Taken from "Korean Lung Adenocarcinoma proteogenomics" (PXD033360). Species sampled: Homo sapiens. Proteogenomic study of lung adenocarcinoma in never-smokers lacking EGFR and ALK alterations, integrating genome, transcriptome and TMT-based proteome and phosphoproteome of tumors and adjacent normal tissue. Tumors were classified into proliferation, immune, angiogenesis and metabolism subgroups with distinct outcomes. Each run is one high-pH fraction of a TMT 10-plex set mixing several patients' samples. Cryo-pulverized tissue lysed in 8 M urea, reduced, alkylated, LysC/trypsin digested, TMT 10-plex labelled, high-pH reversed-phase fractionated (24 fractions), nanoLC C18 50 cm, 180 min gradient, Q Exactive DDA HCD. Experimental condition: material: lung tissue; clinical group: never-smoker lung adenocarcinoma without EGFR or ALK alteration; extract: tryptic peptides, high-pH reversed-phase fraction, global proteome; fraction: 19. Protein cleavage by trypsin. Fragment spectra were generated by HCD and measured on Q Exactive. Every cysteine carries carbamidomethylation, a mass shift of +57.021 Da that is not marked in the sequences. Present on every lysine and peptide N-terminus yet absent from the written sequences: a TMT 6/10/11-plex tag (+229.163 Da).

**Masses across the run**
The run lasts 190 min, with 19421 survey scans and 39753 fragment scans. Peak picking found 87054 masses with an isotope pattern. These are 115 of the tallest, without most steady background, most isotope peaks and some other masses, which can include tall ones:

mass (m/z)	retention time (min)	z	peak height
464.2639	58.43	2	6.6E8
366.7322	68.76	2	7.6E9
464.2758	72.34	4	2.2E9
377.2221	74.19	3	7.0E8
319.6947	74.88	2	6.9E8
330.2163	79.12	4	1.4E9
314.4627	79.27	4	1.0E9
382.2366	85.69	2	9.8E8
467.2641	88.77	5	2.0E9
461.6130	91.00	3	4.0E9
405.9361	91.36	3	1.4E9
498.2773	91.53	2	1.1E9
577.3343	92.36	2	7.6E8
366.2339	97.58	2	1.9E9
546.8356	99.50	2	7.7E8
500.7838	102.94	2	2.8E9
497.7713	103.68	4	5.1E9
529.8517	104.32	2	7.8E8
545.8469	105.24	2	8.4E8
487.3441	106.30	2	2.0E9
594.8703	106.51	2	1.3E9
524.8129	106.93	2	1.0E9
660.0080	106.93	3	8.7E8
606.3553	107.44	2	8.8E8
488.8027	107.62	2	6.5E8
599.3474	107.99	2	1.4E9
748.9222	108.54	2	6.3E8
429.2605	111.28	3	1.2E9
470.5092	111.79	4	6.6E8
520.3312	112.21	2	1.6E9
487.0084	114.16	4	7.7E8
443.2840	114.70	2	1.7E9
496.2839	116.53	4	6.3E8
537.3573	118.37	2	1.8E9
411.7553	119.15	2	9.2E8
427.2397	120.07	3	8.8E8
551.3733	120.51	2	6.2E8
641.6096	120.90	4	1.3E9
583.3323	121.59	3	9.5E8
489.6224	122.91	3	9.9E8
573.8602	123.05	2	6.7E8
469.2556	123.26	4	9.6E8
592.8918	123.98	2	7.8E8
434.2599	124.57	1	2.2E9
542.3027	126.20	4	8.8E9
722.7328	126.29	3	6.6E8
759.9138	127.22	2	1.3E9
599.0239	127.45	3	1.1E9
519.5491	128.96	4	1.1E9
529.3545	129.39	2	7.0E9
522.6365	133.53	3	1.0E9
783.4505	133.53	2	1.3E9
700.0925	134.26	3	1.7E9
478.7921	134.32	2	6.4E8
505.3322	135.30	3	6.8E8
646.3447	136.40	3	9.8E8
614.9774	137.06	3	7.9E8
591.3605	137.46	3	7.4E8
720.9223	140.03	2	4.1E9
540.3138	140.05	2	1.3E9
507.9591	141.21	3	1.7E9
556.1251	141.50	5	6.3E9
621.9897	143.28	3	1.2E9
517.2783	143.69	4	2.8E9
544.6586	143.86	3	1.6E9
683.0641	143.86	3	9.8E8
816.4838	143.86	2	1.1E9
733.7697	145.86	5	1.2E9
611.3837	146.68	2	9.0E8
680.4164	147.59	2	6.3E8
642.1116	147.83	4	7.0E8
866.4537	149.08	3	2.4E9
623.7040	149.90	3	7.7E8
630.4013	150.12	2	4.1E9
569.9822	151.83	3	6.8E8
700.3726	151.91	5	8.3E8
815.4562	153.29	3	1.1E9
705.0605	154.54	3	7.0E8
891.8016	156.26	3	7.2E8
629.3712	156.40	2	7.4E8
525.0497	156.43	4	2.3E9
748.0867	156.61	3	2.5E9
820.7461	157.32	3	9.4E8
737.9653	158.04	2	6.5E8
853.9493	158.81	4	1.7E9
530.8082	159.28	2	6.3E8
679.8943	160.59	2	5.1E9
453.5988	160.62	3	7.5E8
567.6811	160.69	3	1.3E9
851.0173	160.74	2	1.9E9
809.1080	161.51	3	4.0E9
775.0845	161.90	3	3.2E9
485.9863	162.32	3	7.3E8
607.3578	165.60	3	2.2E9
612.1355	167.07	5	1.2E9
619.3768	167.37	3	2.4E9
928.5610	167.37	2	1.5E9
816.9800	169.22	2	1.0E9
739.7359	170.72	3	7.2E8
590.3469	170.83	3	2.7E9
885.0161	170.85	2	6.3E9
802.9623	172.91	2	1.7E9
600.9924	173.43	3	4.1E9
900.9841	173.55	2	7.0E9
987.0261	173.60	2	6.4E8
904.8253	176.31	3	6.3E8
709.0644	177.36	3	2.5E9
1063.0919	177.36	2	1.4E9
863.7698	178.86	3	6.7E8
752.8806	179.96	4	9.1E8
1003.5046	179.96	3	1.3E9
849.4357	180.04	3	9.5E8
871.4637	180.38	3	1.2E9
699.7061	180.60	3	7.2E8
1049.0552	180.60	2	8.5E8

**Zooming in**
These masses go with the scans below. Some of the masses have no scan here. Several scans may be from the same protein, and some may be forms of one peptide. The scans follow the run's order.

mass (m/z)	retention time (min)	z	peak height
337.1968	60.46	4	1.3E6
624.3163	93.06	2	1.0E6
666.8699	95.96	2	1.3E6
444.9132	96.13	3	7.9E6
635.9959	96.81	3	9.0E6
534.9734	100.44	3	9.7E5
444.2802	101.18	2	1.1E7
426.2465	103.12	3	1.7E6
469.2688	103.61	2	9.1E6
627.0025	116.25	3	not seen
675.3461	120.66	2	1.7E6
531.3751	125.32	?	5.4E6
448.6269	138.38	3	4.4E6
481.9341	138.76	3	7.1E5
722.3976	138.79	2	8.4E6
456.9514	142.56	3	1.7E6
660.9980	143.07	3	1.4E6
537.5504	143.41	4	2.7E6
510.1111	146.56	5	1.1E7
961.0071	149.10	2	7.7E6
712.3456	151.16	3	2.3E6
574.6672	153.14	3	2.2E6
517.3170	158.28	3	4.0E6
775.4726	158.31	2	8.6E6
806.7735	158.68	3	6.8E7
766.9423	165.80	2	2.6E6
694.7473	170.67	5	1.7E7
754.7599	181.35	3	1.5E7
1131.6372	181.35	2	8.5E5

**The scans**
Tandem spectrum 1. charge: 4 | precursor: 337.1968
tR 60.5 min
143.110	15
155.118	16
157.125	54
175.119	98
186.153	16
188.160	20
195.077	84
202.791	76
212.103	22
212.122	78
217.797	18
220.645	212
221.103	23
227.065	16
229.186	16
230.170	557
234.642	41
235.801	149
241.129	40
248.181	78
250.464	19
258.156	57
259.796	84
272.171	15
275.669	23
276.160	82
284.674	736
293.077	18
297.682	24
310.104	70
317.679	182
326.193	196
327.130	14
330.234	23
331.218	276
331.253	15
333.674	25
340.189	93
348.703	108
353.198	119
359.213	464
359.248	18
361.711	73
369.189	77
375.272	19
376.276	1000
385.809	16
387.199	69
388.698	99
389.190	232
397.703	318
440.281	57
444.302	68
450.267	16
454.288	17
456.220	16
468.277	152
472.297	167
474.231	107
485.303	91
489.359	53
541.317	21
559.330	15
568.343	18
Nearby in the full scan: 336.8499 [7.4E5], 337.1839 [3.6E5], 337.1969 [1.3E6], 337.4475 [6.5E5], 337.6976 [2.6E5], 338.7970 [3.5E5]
Top hit: no reliable match

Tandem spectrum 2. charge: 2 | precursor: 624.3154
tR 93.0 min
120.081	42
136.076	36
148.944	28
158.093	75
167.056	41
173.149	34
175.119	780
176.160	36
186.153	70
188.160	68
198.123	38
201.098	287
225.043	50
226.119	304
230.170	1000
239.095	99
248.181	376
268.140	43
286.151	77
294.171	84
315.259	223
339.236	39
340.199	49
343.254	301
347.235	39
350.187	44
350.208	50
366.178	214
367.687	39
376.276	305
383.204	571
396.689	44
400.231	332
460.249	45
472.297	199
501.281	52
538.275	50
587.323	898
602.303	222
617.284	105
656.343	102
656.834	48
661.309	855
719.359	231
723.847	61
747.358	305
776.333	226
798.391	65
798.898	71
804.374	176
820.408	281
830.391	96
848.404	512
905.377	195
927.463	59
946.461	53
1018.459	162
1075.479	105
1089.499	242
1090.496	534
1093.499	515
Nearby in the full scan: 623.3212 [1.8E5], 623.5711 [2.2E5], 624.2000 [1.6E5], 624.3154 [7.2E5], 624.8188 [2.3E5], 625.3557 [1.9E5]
Top hit: LEDCTPQR [99%]
Interpreted peaks:
m/z 158.093: y(1)-NH3
m/z 175.119: y(1)
m/z 198.123: internal PQ-CO
m/z 226.119: internal PQ
m/z 230.170: whole tag
m/z 286.151: y(2)-NH3
m/z 315.259: a(1)
m/z 343.254: b(1)
m/z 383.204: y(3)-NH3
m/z 400.231: y(3)
m/z 472.297: b(2)
m/z 501.281: y(4)
m/z 587.323: b(3)
m/z 661.309: y(5)
m/z 719.359: a(4)
m/z 747.358: b(4)
m/z 776.333: y(6)
m/z 820.408: a(5)
m/z 830.391: b(5)-H2O
m/z 848.404: b(5)
m/z 905.377: y(7)

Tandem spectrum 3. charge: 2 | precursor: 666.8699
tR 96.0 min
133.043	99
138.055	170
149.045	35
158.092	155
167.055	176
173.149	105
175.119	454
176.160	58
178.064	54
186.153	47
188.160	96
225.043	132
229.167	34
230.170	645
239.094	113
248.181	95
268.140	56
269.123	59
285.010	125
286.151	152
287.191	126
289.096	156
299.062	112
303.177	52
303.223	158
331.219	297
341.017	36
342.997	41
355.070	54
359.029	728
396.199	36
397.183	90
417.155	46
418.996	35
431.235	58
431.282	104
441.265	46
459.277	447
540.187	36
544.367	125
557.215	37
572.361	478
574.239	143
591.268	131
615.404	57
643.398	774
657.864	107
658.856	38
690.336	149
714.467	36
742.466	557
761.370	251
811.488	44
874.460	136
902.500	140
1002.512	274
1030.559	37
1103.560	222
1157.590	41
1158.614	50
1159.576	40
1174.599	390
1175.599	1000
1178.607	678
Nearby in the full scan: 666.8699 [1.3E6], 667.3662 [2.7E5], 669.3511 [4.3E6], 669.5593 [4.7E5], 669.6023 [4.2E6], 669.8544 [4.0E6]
Top hit: TQLAVCQQR [90%]
Interpreted peaks:
m/z 133.043: C(cam) immonium
m/z 158.092: y(1)-NH3
m/z 175.119: y(1)
m/z 230.170: whole tag
m/z 286.151: y(2)-NH3
m/z 289.096: internal CQ
m/z 303.177: y(2)
m/z 303.223: a(1)
m/z 331.219: b(1)
m/z 417.155: internal CQQ
m/z 431.235: y(3)
m/z 431.282: a(2)
m/z 441.265: b(2)-H2O
m/z 459.277: b(2)
m/z 544.367: a(3)
m/z 572.361: b(3)
m/z 574.239: y(4)-NH3
m/z 591.268: y(4)
m/z 615.404: a(4)
m/z 643.398: b(4)
m/z 657.864: precursor-H2O++
m/z 690.336: y(5)
m/z 714.467: a(5)
m/z 742.466: b(5)
m/z 761.370: y(6)
m/z 874.460: y(7)
m/z 902.500: b(6)
m/z 1002.512: y(8)
m/z 1030.559: b(7)
m/z 1158.614: b(8)

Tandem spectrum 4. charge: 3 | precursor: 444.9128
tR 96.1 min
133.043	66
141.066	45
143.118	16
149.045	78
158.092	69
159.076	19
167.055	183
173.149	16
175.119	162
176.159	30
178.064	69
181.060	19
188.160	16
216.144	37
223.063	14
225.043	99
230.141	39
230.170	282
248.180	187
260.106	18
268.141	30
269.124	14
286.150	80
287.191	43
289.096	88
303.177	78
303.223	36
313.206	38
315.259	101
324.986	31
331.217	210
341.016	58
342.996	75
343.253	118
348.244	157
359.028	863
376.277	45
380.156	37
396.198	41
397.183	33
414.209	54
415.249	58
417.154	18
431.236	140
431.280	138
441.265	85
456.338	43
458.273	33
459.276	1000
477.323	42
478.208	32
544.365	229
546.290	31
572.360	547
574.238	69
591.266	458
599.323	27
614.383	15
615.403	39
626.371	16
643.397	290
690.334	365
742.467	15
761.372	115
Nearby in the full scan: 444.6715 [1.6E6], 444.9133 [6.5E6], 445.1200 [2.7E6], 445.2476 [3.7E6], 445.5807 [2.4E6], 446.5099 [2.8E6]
Same neutral mass as scan 3, at another charge and at about the same time. The peaks in common include scan 3's b(4), b(5), y(1), y(2), y(3), y(4), y(5) and y(6).
Top hit: TQLAVCQQR [99%]
Interpreted peaks:
m/z 133.043: C(cam) immonium
m/z 158.092: y(1)-NH3
m/z 175.119: y(1)
m/z 230.170: whole tag
m/z 260.106: internal VC
m/z 286.150: y(2)-NH3
m/z 289.096: internal CQ
m/z 303.177: y(2)
m/z 303.223: a(1)
m/z 331.217: b(1)
m/z 414.209: y(3)-NH3
m/z 417.154: internal CQQ
m/z 431.236: y(3)
m/z 431.280: a(2)
m/z 441.265: b(2)-H2O
m/z 459.276: b(2)
m/z 544.365: a(3)
m/z 572.360: b(3)
m/z 574.238: y(4)-NH3
m/z 591.266: y(4)
m/z 615.403: a(4)
m/z 626.371: b(4)-NH3
m/z 643.397: b(4)
m/z 690.334: y(5)
m/z 742.467: b(5)
m/z 761.372: y(6)

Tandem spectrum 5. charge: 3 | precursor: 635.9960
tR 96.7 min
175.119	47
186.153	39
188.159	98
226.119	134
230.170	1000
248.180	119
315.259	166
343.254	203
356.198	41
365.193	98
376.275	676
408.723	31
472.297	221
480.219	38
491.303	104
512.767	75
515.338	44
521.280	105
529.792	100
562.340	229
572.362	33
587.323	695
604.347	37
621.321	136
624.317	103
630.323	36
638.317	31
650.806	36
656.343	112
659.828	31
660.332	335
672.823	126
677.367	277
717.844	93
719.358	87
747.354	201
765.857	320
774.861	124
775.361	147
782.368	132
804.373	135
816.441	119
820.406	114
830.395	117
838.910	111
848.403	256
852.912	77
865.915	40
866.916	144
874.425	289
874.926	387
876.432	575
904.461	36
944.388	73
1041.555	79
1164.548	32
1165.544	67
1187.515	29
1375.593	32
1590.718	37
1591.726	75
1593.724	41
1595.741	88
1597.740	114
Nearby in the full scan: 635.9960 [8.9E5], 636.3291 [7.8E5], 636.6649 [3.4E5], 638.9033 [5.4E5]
Against scan 2, the neutral mass is about 658.35 Da heavier. Shared peaks include scan 2's b(1), b(2), b(3), b(4) and b(5).
Top hit: LEDCTPQRDADK [99%]
Interpreted peaks:
m/z 226.119: internal PQ
m/z 230.170: whole tag
m/z 315.259: a(1)
m/z 343.254: b(1)
m/z 376.275: y(1)
m/z 408.723: y(5)-NH3++
m/z 472.297: b(2)
m/z 491.303: y(2)
m/z 521.280: y(7)-NH3++
m/z 529.792: y(7)++
m/z 562.340: y(3)
m/z 587.323: b(3)
m/z 630.323: precursor-NH3+++
m/z 660.332: y(9)++
m/z 672.823: b(9)++
m/z 677.367: y(4)
m/z 717.844: y(10)++
m/z 719.358: a(4)
m/z 747.354: b(4)
m/z 765.857: b(11)++
m/z 782.368: y(11)++
m/z 816.441: y(5)-NH3
m/z 820.406: a(5)
m/z 830.395: b(5)-H2O
m/z 848.403: b(5)
m/z 1041.555: y(7)-NH3

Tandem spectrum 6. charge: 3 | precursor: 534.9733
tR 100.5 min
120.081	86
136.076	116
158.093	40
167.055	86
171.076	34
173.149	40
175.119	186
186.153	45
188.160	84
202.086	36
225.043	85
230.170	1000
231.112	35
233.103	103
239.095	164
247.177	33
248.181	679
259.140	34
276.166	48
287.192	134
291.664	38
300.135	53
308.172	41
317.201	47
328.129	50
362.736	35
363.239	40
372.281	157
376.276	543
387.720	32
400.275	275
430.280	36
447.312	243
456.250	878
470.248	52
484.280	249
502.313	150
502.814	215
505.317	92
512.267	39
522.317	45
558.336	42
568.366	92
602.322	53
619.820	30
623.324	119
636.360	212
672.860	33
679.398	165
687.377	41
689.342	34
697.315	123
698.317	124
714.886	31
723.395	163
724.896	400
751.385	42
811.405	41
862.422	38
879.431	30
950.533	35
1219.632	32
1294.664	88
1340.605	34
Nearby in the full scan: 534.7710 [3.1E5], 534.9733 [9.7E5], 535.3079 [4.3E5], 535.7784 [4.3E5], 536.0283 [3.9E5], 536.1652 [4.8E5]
Top hit: GLPARQDMEK [99%]
Interpreted peaks:
m/z 230.170: whole tag
m/z 287.192: b(1)
m/z 362.736: b(5)++
m/z 372.281: a(2)
m/z 376.276: y(1)
m/z 400.275: b(2)
m/z 484.280: b(7)++
m/z 505.317: y(2)
m/z 568.366: b(4)
m/z 602.322: y(8)++
m/z 636.360: y(3)
m/z 751.385: y(4)
m/z 862.422: y(5)-NH3
m/z 950.533: b(7)-NH3

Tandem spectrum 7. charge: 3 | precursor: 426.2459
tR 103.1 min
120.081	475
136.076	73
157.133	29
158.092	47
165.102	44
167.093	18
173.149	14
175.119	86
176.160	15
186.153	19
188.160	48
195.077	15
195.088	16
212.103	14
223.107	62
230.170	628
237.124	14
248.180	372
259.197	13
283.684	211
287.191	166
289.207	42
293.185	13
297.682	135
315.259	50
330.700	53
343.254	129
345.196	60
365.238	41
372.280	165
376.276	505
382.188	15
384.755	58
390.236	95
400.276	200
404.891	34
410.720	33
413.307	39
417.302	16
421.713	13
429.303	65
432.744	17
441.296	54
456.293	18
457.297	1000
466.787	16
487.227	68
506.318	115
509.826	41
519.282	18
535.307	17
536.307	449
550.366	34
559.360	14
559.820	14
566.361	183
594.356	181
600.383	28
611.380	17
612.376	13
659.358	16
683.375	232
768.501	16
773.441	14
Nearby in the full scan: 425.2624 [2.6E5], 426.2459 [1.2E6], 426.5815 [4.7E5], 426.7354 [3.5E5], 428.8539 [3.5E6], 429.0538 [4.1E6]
Top hit: GIGHFCK [99%]
Interpreted peaks:
m/z 120.081: F immonium
m/z 167.093: internal GH-CO
m/z 195.088: internal GH
m/z 230.170: whole tag
m/z 259.197: a(1)
m/z 287.191: b(1)
m/z 297.682: b(4)++
m/z 372.280: a(2)
m/z 376.276: y(1)
m/z 400.276: b(2)
m/z 410.720: y(4)++
m/z 429.303: a(3)
m/z 457.297: b(3)
m/z 519.282: y(2)-NH3
m/z 536.307: y(2)
m/z 566.361: a(4)
m/z 594.356: b(4)
m/z 683.375: y(3)

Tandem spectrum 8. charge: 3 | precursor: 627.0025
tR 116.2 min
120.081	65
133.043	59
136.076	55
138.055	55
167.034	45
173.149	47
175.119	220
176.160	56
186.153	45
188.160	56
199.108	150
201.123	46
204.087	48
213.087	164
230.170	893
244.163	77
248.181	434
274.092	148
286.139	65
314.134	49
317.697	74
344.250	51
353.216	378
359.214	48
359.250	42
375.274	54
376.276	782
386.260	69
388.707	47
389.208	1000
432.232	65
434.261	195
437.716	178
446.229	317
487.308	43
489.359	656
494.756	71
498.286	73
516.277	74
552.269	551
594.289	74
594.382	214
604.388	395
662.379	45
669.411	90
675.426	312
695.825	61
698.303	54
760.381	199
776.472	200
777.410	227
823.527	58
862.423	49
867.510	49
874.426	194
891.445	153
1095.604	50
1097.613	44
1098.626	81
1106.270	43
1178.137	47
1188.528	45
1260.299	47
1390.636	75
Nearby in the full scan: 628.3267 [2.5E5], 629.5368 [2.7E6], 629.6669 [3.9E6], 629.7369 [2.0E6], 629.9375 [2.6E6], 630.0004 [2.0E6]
Top hit: REFDNPDTADLK [99%]
Interpreted peaks:
m/z 120.081: F immonium
m/z 213.087: internal PD
m/z 230.170: whole tag
m/z 314.134: internal PDT
m/z 359.250: y(1)-NH3
m/z 376.276: y(1)
m/z 389.208: b(4)++
m/z 437.716: b(5)-NH3++
m/z 446.229: b(5)++
m/z 489.359: y(2)
m/z 494.756: b(6)++
m/z 498.286: b(2)-NH3
m/z 552.269: b(7)++
m/z 604.388: y(3)
m/z 662.379: b(3)
m/z 675.426: y(4)
m/z 695.825: b(10)++
m/z 760.381: b(4)-NH3
m/z 776.472: y(5)
m/z 777.410: b(4)
m/z 874.426: b(5)-NH3
m/z 891.445: b(5)
m/z 1390.636: b(10)

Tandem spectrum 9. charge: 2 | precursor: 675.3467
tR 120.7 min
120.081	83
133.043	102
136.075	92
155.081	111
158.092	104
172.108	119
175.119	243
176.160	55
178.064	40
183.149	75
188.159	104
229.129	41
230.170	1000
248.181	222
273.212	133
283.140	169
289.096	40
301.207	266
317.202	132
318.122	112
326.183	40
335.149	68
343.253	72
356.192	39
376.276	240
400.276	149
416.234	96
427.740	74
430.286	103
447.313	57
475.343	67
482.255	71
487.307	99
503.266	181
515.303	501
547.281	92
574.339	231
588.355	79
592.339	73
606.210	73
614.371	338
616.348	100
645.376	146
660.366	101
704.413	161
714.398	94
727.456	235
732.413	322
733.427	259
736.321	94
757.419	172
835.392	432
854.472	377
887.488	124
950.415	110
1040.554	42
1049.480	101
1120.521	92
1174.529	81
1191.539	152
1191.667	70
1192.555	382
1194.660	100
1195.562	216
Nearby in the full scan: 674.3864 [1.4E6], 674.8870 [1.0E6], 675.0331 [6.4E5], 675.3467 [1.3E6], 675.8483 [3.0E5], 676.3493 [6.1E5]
Top hit: AVDVLCQCR [99%]
Interpreted peaks:
m/z 133.043: C(cam) immonium
m/z 158.092: y(1)-NH3
m/z 175.119: y(1)
m/z 230.170: whole tag
m/z 273.212: a(1)
m/z 301.207: b(1)
m/z 318.122: y(2)-NH3
m/z 335.149: y(2)
m/z 400.276: b(2)
m/z 487.307: a(3)
m/z 515.303: b(3)
m/z 606.210: y(4)-NH3
m/z 614.371: b(4)
m/z 727.456: b(5)
m/z 736.321: y(5)
m/z 835.392: y(6)
m/z 887.488: b(6)
m/z 950.415: y(7)
m/z 1049.480: y(8)

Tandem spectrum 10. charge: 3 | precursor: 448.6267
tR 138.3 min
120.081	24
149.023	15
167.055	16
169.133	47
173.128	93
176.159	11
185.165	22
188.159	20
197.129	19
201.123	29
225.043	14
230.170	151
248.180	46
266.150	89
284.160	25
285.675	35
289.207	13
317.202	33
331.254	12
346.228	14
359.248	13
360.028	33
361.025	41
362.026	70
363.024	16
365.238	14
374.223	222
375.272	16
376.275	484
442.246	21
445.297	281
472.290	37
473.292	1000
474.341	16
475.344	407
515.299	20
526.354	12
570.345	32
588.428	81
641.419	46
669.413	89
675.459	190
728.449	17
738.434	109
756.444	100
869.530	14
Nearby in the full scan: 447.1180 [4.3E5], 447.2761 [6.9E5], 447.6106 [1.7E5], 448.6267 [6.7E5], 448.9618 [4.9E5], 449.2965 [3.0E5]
Top hit: SGVPVSLVK [99%]
Interpreted peaks:
m/z 169.133: internal VP-CO
m/z 173.128: internal SL-CO
m/z 197.129: internal VP
m/z 201.123: internal SL
m/z 230.170: whole tag
m/z 266.150: internal PVS-H2O
m/z 284.160: internal PVS
m/z 289.207: a(1)
m/z 317.202: b(1)
m/z 346.228: a(2)
m/z 359.248: y(1)-NH3
m/z 374.223: b(2)
m/z 376.275: y(1)
m/z 445.297: a(3)
m/z 473.292: b(3)
m/z 475.344: y(2)
m/z 570.345: b(4)
m/z 588.428: y(3)
m/z 641.419: a(5)
m/z 669.413: b(5)
m/z 675.459: y(4)
m/z 728.449: a(6)
m/z 738.434: b(6)-H2O
m/z 756.444: b(6)
m/z 869.530: b(7)

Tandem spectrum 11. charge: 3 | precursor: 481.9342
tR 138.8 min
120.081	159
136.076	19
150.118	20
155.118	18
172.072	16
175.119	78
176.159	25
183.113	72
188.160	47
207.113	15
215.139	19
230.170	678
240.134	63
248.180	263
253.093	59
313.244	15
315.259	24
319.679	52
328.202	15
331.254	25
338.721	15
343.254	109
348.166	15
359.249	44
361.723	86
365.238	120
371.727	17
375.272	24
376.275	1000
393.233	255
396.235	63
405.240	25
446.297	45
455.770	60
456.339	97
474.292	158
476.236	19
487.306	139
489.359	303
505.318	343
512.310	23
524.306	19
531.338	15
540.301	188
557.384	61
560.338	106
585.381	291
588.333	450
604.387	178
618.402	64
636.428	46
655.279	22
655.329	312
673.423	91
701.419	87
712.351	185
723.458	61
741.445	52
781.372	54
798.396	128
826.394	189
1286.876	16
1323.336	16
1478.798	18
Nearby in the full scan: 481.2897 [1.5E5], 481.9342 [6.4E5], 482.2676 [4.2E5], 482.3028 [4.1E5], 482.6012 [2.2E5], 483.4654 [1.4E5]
Top hit: YFDGNLEK [99%]
Interpreted peaks:
m/z 120.081: F immonium
m/z 136.076: Y immonium
m/z 172.072: internal GN
m/z 230.170: whole tag
m/z 359.249: y(1)-NH3
m/z 365.238: a(1)
m/z 376.275: y(1)
m/z 393.233: b(1)
m/z 487.306: y(2)-H2O
m/z 505.318: y(2)
m/z 512.310: a(2)
m/z 540.301: b(2)
m/z 618.402: y(3)
m/z 655.329: b(3)
m/z 712.351: b(4)
m/z 798.396: a(5)
m/z 826.394: b(5)

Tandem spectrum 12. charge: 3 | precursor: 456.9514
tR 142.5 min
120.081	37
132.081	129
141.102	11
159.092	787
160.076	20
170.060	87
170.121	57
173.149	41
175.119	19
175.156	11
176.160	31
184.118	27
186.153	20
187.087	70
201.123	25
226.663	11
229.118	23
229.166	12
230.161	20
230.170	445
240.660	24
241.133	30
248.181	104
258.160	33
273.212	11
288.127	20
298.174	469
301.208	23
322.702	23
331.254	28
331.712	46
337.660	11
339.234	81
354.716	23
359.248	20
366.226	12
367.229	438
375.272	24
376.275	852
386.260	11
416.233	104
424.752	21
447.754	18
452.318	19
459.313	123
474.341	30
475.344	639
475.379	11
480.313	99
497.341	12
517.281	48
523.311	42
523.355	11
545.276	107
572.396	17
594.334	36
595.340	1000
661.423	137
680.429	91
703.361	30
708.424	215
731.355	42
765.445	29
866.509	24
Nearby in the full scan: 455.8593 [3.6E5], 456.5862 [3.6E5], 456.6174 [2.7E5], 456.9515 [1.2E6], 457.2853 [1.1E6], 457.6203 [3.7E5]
Top hit: HIEVWVK [85%]
Interpreted peaks:
m/z 159.092: W immonium
m/z 184.118: b(1)++
m/z 201.123: internal EV-CO
m/z 229.118: internal EV
m/z 230.170: whole tag
m/z 240.660: b(2)++
m/z 322.702: y(3)-NH3++
m/z 339.234: a(1)
m/z 354.716: b(4)++
m/z 359.248: y(1)-NH3
m/z 367.229: b(1)
m/z 376.275: y(1)
m/z 447.754: b(5)++
m/z 452.318: a(2)
m/z 475.344: y(2)
m/z 480.313: b(2)
m/z 661.423: y(3)
m/z 680.429: a(4)
m/z 708.424: b(4)

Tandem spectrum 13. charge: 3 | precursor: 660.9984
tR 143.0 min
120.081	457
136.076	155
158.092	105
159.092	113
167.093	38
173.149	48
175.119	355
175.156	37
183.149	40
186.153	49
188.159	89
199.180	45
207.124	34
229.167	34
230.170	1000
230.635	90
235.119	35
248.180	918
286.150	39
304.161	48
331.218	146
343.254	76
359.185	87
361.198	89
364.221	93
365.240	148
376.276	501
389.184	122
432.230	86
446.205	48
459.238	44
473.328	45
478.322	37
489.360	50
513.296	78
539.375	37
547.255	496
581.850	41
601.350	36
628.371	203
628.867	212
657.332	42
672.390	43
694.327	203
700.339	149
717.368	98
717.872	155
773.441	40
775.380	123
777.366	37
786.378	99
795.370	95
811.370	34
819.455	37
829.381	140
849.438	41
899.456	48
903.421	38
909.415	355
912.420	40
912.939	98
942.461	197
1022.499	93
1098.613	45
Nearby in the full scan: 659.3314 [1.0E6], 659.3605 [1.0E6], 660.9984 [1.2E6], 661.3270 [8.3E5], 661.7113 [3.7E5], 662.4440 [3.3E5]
Top hit: SDDFTNLLEQERER [99%]
Interpreted peaks:
m/z 120.081: F immonium
m/z 158.092: y(1)-NH3
m/z 175.119: y(1)
m/z 230.170: whole tag
m/z 230.635: y(3)++
m/z 286.150: y(2)-H2O
m/z 304.161: y(2)
m/z 359.185: y(5)++
m/z 432.230: b(2)
m/z 547.255: b(3)
m/z 694.327: b(4)
m/z 700.339: y(5)-NH3
m/z 717.368: y(5)
m/z 717.872: y(11)++
m/z 775.380: y(12)++
m/z 777.366: b(5)-H2O
m/z 795.370: b(5)
m/z 829.381: y(6)-NH3
m/z 909.415: b(6)
m/z 942.461: y(7)-NH3
m/z 1022.499: b(7)

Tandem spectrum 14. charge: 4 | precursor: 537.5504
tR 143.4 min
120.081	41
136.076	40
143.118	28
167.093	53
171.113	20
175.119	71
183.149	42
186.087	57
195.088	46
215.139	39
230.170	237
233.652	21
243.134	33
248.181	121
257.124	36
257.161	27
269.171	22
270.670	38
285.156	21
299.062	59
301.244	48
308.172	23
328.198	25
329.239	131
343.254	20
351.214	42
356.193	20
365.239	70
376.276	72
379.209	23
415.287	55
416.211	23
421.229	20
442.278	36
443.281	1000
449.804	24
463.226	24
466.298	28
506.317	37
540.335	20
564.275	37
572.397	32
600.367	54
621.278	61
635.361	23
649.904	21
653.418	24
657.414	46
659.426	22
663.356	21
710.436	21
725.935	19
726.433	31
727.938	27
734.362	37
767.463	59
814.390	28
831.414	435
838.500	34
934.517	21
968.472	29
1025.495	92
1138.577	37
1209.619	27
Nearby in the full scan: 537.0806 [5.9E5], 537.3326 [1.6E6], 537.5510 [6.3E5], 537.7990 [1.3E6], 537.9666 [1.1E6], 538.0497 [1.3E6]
Top hit: VNPLGGAVALGHPLGCTGAR isolated at M+1 [99%]
Interpreted peaks:
m/z 143.118: internal LG-CO
m/z 167.093: internal GH-CO
m/z 171.113: internal LG
m/z 175.119: y(1)
m/z 186.087: internal GGA
m/z 195.088: internal GH
m/z 230.170: whole tag
m/z 285.156: internal GGAV
m/z 301.244: a(1)
m/z 308.172: internal LGH
m/z 329.239: b(1)
m/z 379.209: internal ALGH
m/z 415.287: a(2)
m/z 416.211: y(8)++
m/z 443.281: b(2)
m/z 540.335: b(3)
m/z 621.278: y(6)
m/z 653.418: b(4)
m/z 710.436: b(5)
m/z 734.362: y(7)
m/z 767.463: b(6)
m/z 814.390: y(8)-NH3
m/z 831.414: y(8)
m/z 838.500: b(7)
m/z 968.472: y(9)
m/z 1025.495: y(10)
m/z 1138.577: y(11)
m/z 1209.619: y(12)

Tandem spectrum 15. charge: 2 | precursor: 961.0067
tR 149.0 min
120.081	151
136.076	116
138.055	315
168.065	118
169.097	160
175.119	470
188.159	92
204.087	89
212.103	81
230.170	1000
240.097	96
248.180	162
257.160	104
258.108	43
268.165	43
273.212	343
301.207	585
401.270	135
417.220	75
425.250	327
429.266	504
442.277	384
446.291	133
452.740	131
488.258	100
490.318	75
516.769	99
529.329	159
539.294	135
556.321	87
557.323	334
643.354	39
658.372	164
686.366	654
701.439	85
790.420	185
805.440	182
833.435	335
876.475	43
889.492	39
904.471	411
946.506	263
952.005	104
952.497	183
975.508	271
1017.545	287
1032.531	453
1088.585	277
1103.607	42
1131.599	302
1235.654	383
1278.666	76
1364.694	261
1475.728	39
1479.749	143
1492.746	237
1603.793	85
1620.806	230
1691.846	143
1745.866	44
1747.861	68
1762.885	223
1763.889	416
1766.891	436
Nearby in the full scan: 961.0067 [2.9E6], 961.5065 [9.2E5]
Top hit: AQQEFAAGVFSNPAVR [99%]
Interpreted peaks:
m/z 120.081: F immonium
m/z 169.097: internal PA
m/z 175.119: y(1)
m/z 212.103: internal NP
m/z 230.170: whole tag
m/z 240.097: internal QE-H2O
m/z 257.160: y(2)-NH3
m/z 258.108: internal QE
m/z 268.165: internal PAV
m/z 273.212: a(1)
m/z 301.207: b(1)
m/z 401.270: a(2)
m/z 425.250: y(4)-NH3
m/z 429.266: b(2)
m/z 442.277: y(4)
m/z 529.329: a(3)
m/z 539.294: y(5)-NH3
m/z 556.321: y(5)
m/z 557.323: b(3)
m/z 643.354: y(6)
m/z 658.372: a(4)
m/z 686.366: b(4)
m/z 790.420: y(7)
m/z 805.440: a(5)
m/z 833.435: b(5)
m/z 876.475: a(6)
m/z 889.492: y(8)
m/z 904.471: b(6)
m/z 946.506: y(9)
m/z 952.005: precursor-H2O++
m/z 952.497: precursor-NH3++
m/z 975.508: b(7)
m/z 1017.545: y(10)
m/z 1032.531: b(8)
m/z 1088.585: y(11)
m/z 1103.607: a(9)
m/z 1131.599: b(9)
m/z 1235.654: y(12)
m/z 1278.666: b(10)
m/z 1364.694: y(13)
m/z 1475.728: y(14)-NH3
m/z 1479.749: b(12)
m/z 1492.746: y(14)
m/z 1603.793: y(15)-NH3
m/z 1620.806: y(15)

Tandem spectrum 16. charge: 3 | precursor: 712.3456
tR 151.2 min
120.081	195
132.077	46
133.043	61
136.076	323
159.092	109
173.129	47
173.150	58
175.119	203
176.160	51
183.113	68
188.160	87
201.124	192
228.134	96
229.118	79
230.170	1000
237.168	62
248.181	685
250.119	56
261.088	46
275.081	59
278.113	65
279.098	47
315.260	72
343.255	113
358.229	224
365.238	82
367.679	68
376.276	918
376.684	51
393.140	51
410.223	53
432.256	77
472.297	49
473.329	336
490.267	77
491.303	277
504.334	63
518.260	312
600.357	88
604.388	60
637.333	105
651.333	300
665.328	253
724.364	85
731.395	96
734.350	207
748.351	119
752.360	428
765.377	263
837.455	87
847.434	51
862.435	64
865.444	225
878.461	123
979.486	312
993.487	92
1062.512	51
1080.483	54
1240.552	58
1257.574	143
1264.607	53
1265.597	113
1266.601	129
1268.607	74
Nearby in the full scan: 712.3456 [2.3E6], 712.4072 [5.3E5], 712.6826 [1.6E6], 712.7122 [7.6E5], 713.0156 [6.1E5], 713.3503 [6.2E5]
Top hit: QCFSLNYDLNCDK [99%]
Interpreted peaks:
m/z 120.081: F immonium
m/z 133.043: C(cam) immonium
m/z 136.076: Y immonium
m/z 173.129: internal SL-CO
m/z 183.113: internal SL-H2O
m/z 201.124: internal SL
m/z 228.134: internal LN
m/z 229.118: internal DL
m/z 230.170: whole tag
m/z 250.119: internal NY-CO
m/z 275.081: internal NC
m/z 278.113: internal NY
m/z 279.098: internal YD
m/z 358.229: b(1)
m/z 376.276: y(1)
m/z 393.140: internal NYD
m/z 490.267: a(2)
m/z 491.303: y(2)
m/z 518.260: b(2)
m/z 637.333: a(3)
m/z 651.333: y(3)
m/z 665.328: b(3)
m/z 724.364: a(4)
m/z 734.350: b(4)-H2O
m/z 748.351: y(4)-NH3
m/z 752.360: b(4)
m/z 765.377: y(4)
m/z 837.455: a(5)
m/z 847.434: b(5)-H2O
m/z 865.444: b(5)
m/z 878.461: y(5)
m/z 979.486: b(6)
m/z 993.487: y(6)
m/z 1240.552: b(8)-NH3
m/z 1257.574: b(8)

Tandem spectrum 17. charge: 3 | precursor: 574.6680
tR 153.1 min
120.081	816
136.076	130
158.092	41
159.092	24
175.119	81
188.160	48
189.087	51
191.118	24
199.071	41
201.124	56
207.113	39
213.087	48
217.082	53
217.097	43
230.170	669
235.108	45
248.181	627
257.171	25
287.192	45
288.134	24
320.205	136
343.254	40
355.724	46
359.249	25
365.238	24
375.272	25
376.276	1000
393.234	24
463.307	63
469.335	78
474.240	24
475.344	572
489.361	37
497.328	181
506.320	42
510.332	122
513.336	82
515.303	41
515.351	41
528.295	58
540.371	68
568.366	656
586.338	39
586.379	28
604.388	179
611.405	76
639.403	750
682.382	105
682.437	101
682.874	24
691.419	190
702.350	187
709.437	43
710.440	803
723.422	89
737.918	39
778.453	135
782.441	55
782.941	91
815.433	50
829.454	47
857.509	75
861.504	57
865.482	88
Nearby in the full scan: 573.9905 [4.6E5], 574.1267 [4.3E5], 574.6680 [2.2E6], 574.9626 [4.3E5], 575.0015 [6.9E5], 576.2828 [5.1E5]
Top hit: GPLAAAFSSSEVK [99%]
Interpreted peaks:
m/z 120.081: F immonium
m/z 189.087: internal SE-CO
m/z 199.071: internal SE-H2O
m/z 207.113: internal FS-CO
m/z 217.082: internal SE
m/z 217.097: internal FS-H2O
m/z 230.170: whole tag
m/z 235.108: internal FS
m/z 287.192: b(1)
m/z 359.249: y(1)-NH3
m/z 376.276: y(1)
m/z 469.335: a(3)
m/z 475.344: y(2)
m/z 497.328: b(3)
m/z 540.371: a(4)
m/z 568.366: b(4)
m/z 586.379: y(3)-H2O
m/z 604.388: y(3)
m/z 611.405: a(5)
m/z 639.403: b(5)
m/z 691.419: y(4)
m/z 710.440: b(6)
m/z 778.453: y(5)
m/z 857.509: b(7)
m/z 865.482: y(6)

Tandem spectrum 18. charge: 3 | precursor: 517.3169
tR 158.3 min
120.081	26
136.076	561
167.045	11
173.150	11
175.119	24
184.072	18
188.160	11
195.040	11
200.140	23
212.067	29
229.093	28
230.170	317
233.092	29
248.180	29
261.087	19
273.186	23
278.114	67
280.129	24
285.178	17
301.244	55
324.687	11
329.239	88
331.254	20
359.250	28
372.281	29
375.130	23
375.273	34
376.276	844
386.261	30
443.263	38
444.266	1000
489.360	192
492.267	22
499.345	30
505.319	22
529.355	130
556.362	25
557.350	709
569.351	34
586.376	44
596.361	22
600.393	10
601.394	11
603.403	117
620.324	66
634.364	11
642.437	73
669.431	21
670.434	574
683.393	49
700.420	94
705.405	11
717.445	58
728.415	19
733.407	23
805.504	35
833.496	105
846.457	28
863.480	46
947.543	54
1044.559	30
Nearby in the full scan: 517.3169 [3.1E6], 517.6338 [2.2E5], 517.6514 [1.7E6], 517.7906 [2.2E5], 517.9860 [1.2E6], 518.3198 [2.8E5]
Top hit: VDILYNNIK [99%]
Interpreted peaks:
m/z 136.076: Y immonium
m/z 229.093: internal NN
m/z 230.170: whole tag
m/z 278.114: internal YN
m/z 301.244: a(1)
m/z 329.239: b(1)
m/z 359.250: y(1)-NH3
m/z 376.276: y(1)
m/z 444.266: b(2)
m/z 489.360: y(2)
m/z 529.355: a(3)
m/z 557.350: b(3)
m/z 586.376: y(3)-NH3
m/z 603.403: y(3)
m/z 642.437: a(4)
m/z 670.434: b(4)
m/z 700.420: y(4)-NH3
m/z 717.445: y(4)
m/z 805.504: a(5)
m/z 833.496: b(5)
m/z 863.480: y(5)-NH3
m/z 947.543: b(6)
m/z 1044.559: b(7)-NH3

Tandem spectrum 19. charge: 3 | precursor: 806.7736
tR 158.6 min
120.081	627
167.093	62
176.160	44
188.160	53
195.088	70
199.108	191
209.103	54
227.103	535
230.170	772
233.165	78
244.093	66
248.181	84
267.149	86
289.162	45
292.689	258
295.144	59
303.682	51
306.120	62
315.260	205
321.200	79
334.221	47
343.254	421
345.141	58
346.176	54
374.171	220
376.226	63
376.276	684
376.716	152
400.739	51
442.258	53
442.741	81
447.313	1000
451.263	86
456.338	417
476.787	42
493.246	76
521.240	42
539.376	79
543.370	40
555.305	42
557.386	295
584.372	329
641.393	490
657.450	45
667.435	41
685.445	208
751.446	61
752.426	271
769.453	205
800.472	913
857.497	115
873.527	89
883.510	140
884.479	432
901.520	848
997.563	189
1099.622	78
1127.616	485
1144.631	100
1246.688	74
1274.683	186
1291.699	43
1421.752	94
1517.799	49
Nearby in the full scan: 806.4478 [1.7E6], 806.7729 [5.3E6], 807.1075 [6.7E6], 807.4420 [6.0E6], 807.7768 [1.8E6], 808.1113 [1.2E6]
Top hit: ILTQDTPEFFIDQGHAK [99%]
Interpreted peaks:
m/z 120.081: F immonium
m/z 167.093: internal GH-CO
m/z 195.088: internal GH
m/z 199.108: internal TP
m/z 209.103: internal HA
m/z 227.103: internal PE
m/z 230.170: whole tag
m/z 244.093: internal QD
m/z 267.149: internal FF-CO
m/z 292.689: y(3)++
m/z 295.144: internal FF
m/z 315.260: a(1)
m/z 321.200: y(4)++
m/z 343.254: b(1)
m/z 345.141: internal TQD
m/z 374.171: internal PEF
m/z 376.276: y(1)
m/z 376.716: y(5)-NH3++
m/z 442.741: y(6)++
m/z 447.313: y(2)
m/z 456.338: b(2)
m/z 521.240: internal PEFF
m/z 539.376: b(3)-H2O
m/z 557.386: b(3)
m/z 584.372: y(3)
m/z 641.393: y(4)
m/z 657.450: a(4)
m/z 667.435: b(4)-H2O
m/z 685.445: b(4)
m/z 752.426: y(5)-NH3
m/z 769.453: y(5)
m/z 800.472: b(5)
m/z 873.527: a(6)
m/z 883.510: b(6)-H2O
m/z 884.479: y(6)
m/z 901.520: b(6)
m/z 997.563: y(7)
m/z 1099.622: a(8)
m/z 1127.616: b(8)
m/z 1144.631: y(8)
m/z 1246.688: a(9)
m/z 1274.683: b(9)
m/z 1291.699: y(9)
m/z 1421.752: b(10)
m/z 1517.799: y(11)

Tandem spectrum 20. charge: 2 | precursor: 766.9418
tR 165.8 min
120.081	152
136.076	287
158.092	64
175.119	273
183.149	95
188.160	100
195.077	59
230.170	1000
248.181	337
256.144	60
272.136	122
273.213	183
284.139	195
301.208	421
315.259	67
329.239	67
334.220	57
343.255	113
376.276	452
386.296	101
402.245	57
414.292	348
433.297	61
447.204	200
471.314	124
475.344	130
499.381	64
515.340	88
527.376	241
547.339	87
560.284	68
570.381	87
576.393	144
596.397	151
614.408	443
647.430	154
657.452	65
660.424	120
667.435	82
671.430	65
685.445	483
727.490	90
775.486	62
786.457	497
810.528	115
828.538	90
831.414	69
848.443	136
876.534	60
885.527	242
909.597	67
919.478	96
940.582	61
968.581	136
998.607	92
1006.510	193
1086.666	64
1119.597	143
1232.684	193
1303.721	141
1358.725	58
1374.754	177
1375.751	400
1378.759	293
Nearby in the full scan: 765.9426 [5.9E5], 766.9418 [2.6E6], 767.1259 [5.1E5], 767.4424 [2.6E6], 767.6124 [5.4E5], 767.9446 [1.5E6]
Top hit: ALLSAPWYLNR [99%]
Interpreted peaks:
m/z 136.076: Y immonium
m/z 158.092: y(1)-NH3
m/z 175.119: y(1)
m/z 230.170: whole tag
m/z 272.136: y(2)-NH3
m/z 273.213: a(1)
m/z 301.208: b(1)
m/z 386.296: a(2)
m/z 402.245: y(3)
m/z 414.292: b(2)
m/z 447.204: internal PWY
m/z 499.381: a(3)
m/z 527.376: b(3)
m/z 560.284: internal PWYL
m/z 596.397: b(4)-H2O
m/z 614.408: b(4)
m/z 657.452: a(5)
m/z 667.435: b(5)-H2O
m/z 685.445: b(5)
m/z 831.414: y(6)-NH3
m/z 848.443: y(6)
m/z 919.478: y(7)
m/z 940.582: a(7)
m/z 968.581: b(7)
m/z 1006.510: y(8)
m/z 1119.597: y(9)
m/z 1232.684: y(10)

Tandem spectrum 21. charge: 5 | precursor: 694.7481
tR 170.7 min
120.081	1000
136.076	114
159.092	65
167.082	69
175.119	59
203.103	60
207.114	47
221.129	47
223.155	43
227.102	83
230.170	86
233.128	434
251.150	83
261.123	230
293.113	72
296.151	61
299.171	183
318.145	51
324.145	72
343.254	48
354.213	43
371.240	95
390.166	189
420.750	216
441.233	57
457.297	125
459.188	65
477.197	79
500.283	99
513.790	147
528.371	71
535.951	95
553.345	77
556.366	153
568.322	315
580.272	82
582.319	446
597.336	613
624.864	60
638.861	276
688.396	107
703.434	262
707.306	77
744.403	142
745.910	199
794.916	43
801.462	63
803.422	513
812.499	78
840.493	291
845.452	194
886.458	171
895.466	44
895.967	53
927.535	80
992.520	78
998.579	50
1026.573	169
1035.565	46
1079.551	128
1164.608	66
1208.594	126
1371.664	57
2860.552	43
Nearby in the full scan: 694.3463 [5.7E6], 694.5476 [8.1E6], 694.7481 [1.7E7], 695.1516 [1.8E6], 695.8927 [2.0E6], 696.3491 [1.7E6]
Top hit: LNVFHWHLVDDPSFPYESFTFPELM[Oxidation]R isolated at M+1 [85%] or LNVFHWHLVDDPSFP[Oxidation]YESFTFPELMR isolated at M+1 [5%] or LNVFHWHLVDDPSFPYESFTFP[Oxidation]ELMR isolated at M+1 [5%]
Positional isomers that this scan does not fully resolve.
Interpreted peaks under the best match:
m/z 120.081: F immonium
m/z 136.076: Y immonium
m/z 159.092: W immonium
m/z 175.119: y(1)
m/z 223.155: internal HL-CO
m/z 227.102: internal PE
m/z 230.170: whole tag
m/z 233.128: internal PY-CO
m/z 251.150: internal HL
m/z 261.123: internal PY
m/z 293.113: internal YE
m/z 296.151: internal HW-CO
m/z 324.145: internal HW
m/z 343.254: b(1)
m/z 371.240: y(3)-CH4SO
m/z 390.166: internal PYE
m/z 420.750: b(5)++
m/z 457.297: b(2)
m/z 477.197: internal PYES
m/z 500.283: y(4)-CH4SO
m/z 513.790: b(6)++
m/z 528.371: a(3)
m/z 535.951: b(11)+++
m/z 556.366: b(3)
m/z 582.319: b(7)++
m/z 597.336: y(5)-CH4SO
m/z 638.861: b(8)++
m/z 688.396: b(9)++
m/z 703.434: b(4)
m/z 744.403: y(6)-CH4SO
m/z 745.910: b(10)++
m/z 794.916: b(11)-NH3++
m/z 803.422: b(11)++
m/z 812.499: a(5)
m/z 840.493: b(5)
m/z 845.452: y(7)-CH4SO
m/z 886.458: b(13)-H2O++
m/z 895.466: b(13)++
m/z 895.967: b(13)++ M+1
m/z 992.520: y(8)-CH4SO
m/z 998.579: a(6)
m/z 1026.573: b(6)
m/z 1079.551: y(9)-CH4SO
m/z 1208.594: y(10)-CH4SO
m/z 1371.664: y(11)-CH4SO

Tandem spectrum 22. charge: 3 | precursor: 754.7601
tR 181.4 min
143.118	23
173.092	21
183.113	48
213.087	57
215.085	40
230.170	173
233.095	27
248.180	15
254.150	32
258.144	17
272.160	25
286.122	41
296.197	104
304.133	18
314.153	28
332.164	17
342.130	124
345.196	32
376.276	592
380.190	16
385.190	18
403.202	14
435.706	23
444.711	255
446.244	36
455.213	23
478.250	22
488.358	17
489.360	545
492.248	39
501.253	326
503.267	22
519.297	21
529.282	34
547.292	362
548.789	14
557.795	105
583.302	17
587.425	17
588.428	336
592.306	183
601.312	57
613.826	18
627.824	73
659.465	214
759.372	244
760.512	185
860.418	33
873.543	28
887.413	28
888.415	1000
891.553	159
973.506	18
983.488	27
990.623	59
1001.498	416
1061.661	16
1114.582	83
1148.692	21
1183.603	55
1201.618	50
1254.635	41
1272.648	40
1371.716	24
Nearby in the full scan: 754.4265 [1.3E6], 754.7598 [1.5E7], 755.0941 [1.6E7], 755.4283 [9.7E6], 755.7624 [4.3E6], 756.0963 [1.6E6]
Top hit: DTTPDELLSAVMTAVLK [99%]
Interpreted peaks:
m/z 173.092: internal TA
m/z 213.087: internal PD
m/z 215.085: internal MT-H2O
m/z 230.170: whole tag
m/z 233.095: internal MT
m/z 254.150: internal LSA-H2O
m/z 258.144: internal SAV
m/z 272.160: internal LSA
m/z 286.122: internal MTA-H2O
m/z 304.133: internal MTA
m/z 314.153: internal VMT-H2O
m/z 332.164: internal VMT
m/z 342.130: internal PDE
m/z 345.196: b(1)
m/z 376.276: y(1)
m/z 403.202: internal AVMT
m/z 446.244: b(2)
m/z 455.213: internal PDEL
m/z 489.360: y(2)
m/z 519.297: a(3)
m/z 529.282: b(3)-H2O
m/z 547.292: b(3)
m/z 588.428: y(3)
m/z 659.465: y(4)
m/z 759.372: b(5)
m/z 760.512: y(5)
m/z 860.418: a(6)
m/z 873.543: y(6)-H2O
m/z 888.415: b(6)
m/z 891.553: y(6)
m/z 973.506: a(7)
m/z 983.488: b(7)-H2O
m/z 990.623: y(7)
m/z 1001.498: b(7)
m/z 1061.661: y(8)
m/z 1114.582: b(8)
m/z 1148.692: y(9)
m/z 1183.603: b(9)-H2O
m/z 1201.618: b(9)
m/z 1254.635: b(10)-H2O
m/z 1272.648: b(10)
m/z 1371.716: b(11)

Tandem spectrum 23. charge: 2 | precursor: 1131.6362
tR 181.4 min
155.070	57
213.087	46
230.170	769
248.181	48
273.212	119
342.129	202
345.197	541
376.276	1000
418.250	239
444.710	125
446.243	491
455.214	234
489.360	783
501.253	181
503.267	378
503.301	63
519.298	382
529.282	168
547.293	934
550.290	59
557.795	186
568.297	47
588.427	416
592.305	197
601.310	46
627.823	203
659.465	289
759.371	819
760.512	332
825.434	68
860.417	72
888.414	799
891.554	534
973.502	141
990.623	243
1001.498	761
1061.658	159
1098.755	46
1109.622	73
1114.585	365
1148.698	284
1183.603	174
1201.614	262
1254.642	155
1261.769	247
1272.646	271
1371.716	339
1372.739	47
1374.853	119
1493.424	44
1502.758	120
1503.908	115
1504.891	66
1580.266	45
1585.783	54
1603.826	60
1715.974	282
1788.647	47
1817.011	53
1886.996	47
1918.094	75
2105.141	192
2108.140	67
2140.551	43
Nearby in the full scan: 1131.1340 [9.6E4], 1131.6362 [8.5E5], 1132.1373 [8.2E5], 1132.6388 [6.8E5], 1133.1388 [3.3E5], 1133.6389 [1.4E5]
Same neutral mass as scan 22, in a different charge state and at about the same time. Shared peaks include that scan's y(2), y(3), y(4), y(5), y(6), y(7), y(8) and y(9).
Top hit: DTTPDELLSAVMTAVLK [99%]
Interpreted peaks:
m/z 213.087: internal PD
m/z 230.170: whole tag
m/z 342.129: internal PDE
m/z 345.197: b(1)
m/z 376.276: y(1)
m/z 418.250: a(2)
m/z 446.243: b(2)
m/z 455.214: internal PDEL
m/z 489.360: y(2)
m/z 519.298: a(3)
m/z 529.282: b(3)-H2O
m/z 547.293: b(3)
m/z 568.297: internal PDELL
m/z 588.427: y(3)
m/z 659.465: y(4)
m/z 759.371: b(5)
m/z 760.512: y(5)
m/z 860.417: a(6)
m/z 888.414: b(6)
m/z 891.554: y(6)
m/z 973.502: a(7)
m/z 990.623: y(7)
m/z 1001.498: b(7)
m/z 1061.658: y(8)
m/z 1114.585: b(8)
m/z 1148.698: y(9)
m/z 1183.603: b(9)-H2O
m/z 1201.614: b(9)
m/z 1254.642: b(10)-H2O
m/z 1261.769: y(10)
m/z 1272.646: b(10)
m/z 1371.716: b(11)
m/z 1374.853: y(11)
m/z 1502.758: b(12)
m/z 1503.908: y(12)
m/z 1585.783: b(13)-H2O
m/z 1715.974: y(14)
m/z 1886.996: b(16)

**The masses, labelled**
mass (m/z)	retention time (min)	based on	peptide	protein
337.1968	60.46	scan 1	not assigned	-
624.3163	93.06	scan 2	LEDCTPQR	TSPAN6
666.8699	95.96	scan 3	TQLAVCQQR	FKBP4
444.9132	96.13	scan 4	TQLAVCQQR	FKBP4
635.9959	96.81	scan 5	LEDCTPQRDADK	TSPAN6
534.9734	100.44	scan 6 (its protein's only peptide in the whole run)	GLPARQDMEK	RENBP (rests on one peptide)
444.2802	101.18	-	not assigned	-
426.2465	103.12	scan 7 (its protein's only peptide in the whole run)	GIGHFCK	SDS (rests on one peptide)
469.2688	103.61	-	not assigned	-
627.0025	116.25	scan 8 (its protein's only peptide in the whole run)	REFDNPDTADLK	RCBTB2 (rests on one peptide)
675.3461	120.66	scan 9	AVDVLCQCR	ARIH1
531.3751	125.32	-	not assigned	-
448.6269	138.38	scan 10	SGVPVSLVK	BPIFB1
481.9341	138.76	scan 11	YFDGNLEK	ARIH1
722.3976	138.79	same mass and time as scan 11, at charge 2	YFDGNLEK	ARIH1
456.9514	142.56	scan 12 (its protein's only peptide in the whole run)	HIEVWVK	SLC24A1 (rests on one peptide)
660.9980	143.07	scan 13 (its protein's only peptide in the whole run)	SDDFTNLLEQERER	FILIP1 (rests on one peptide)
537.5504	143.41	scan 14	VNPLGGAVALGHPLGCTGAR isolated at M+1	ACAA1
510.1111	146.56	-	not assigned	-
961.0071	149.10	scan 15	AQQEFAAGVFSNPAVR	SCAMP3
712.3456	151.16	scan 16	QCFSLNYDLNCDK	MFN2
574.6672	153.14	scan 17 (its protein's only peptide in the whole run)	GPLAAAFSSSEVK	ZW10 (rests on one peptide)
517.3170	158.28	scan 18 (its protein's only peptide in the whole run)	VDILYNNIK	SUPT16H (rests on one peptide)
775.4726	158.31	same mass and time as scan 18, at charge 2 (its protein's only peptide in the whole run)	VDILYNNIK	SUPT16H (rests on one peptide)
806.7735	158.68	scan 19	ILTQDTPEFFIDQGHAK	BPIFB1
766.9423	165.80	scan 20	ALLSAPWYLNR	HEXA
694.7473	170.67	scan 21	LNVFHWHLVDDPSFPYESFTFPELM[Oxidation]R isolated at M+1 (site uncertain)	HEXA
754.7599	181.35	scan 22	DTTPDELLSAVMTAVLK	ACAA1
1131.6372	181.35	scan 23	DTTPDELLSAVMTAVLK	ACAA1

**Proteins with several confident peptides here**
- Scans 2 and 5: 2 peptides of Tetraspanin-6 (TSPAN6, O43657). These scans cover residues 180-191 of its 245 residues.
- Scans 9 and 11: 2 peptides of E3 ubiquitin-protein ligase ARIH1 (ARIH1, Q9Y4X5). These scans cover residues 149-156 and 461-469 of its 557 residues.
- Scans 10 and 19: 2 peptides of BPI fold-containing family B member 1 (BPIFB1, Q8TDL5). These scans cover residues 340-356 and 444-452 of its 484 residues.
- Scans 14, 22 and 23: 2 peptides of 3-ketoacyl-CoA thiolase, peroxisomal (ACAA1, P09110). These scans cover residues 58-74 and 366-385 of its 424 residues.
- Scans 20 and 21: 2 peptides of Beta-hexosaminidase subunit alpha (HEXA, P06865). These scans cover residues 198-223 and 414-424 of its 529 residues.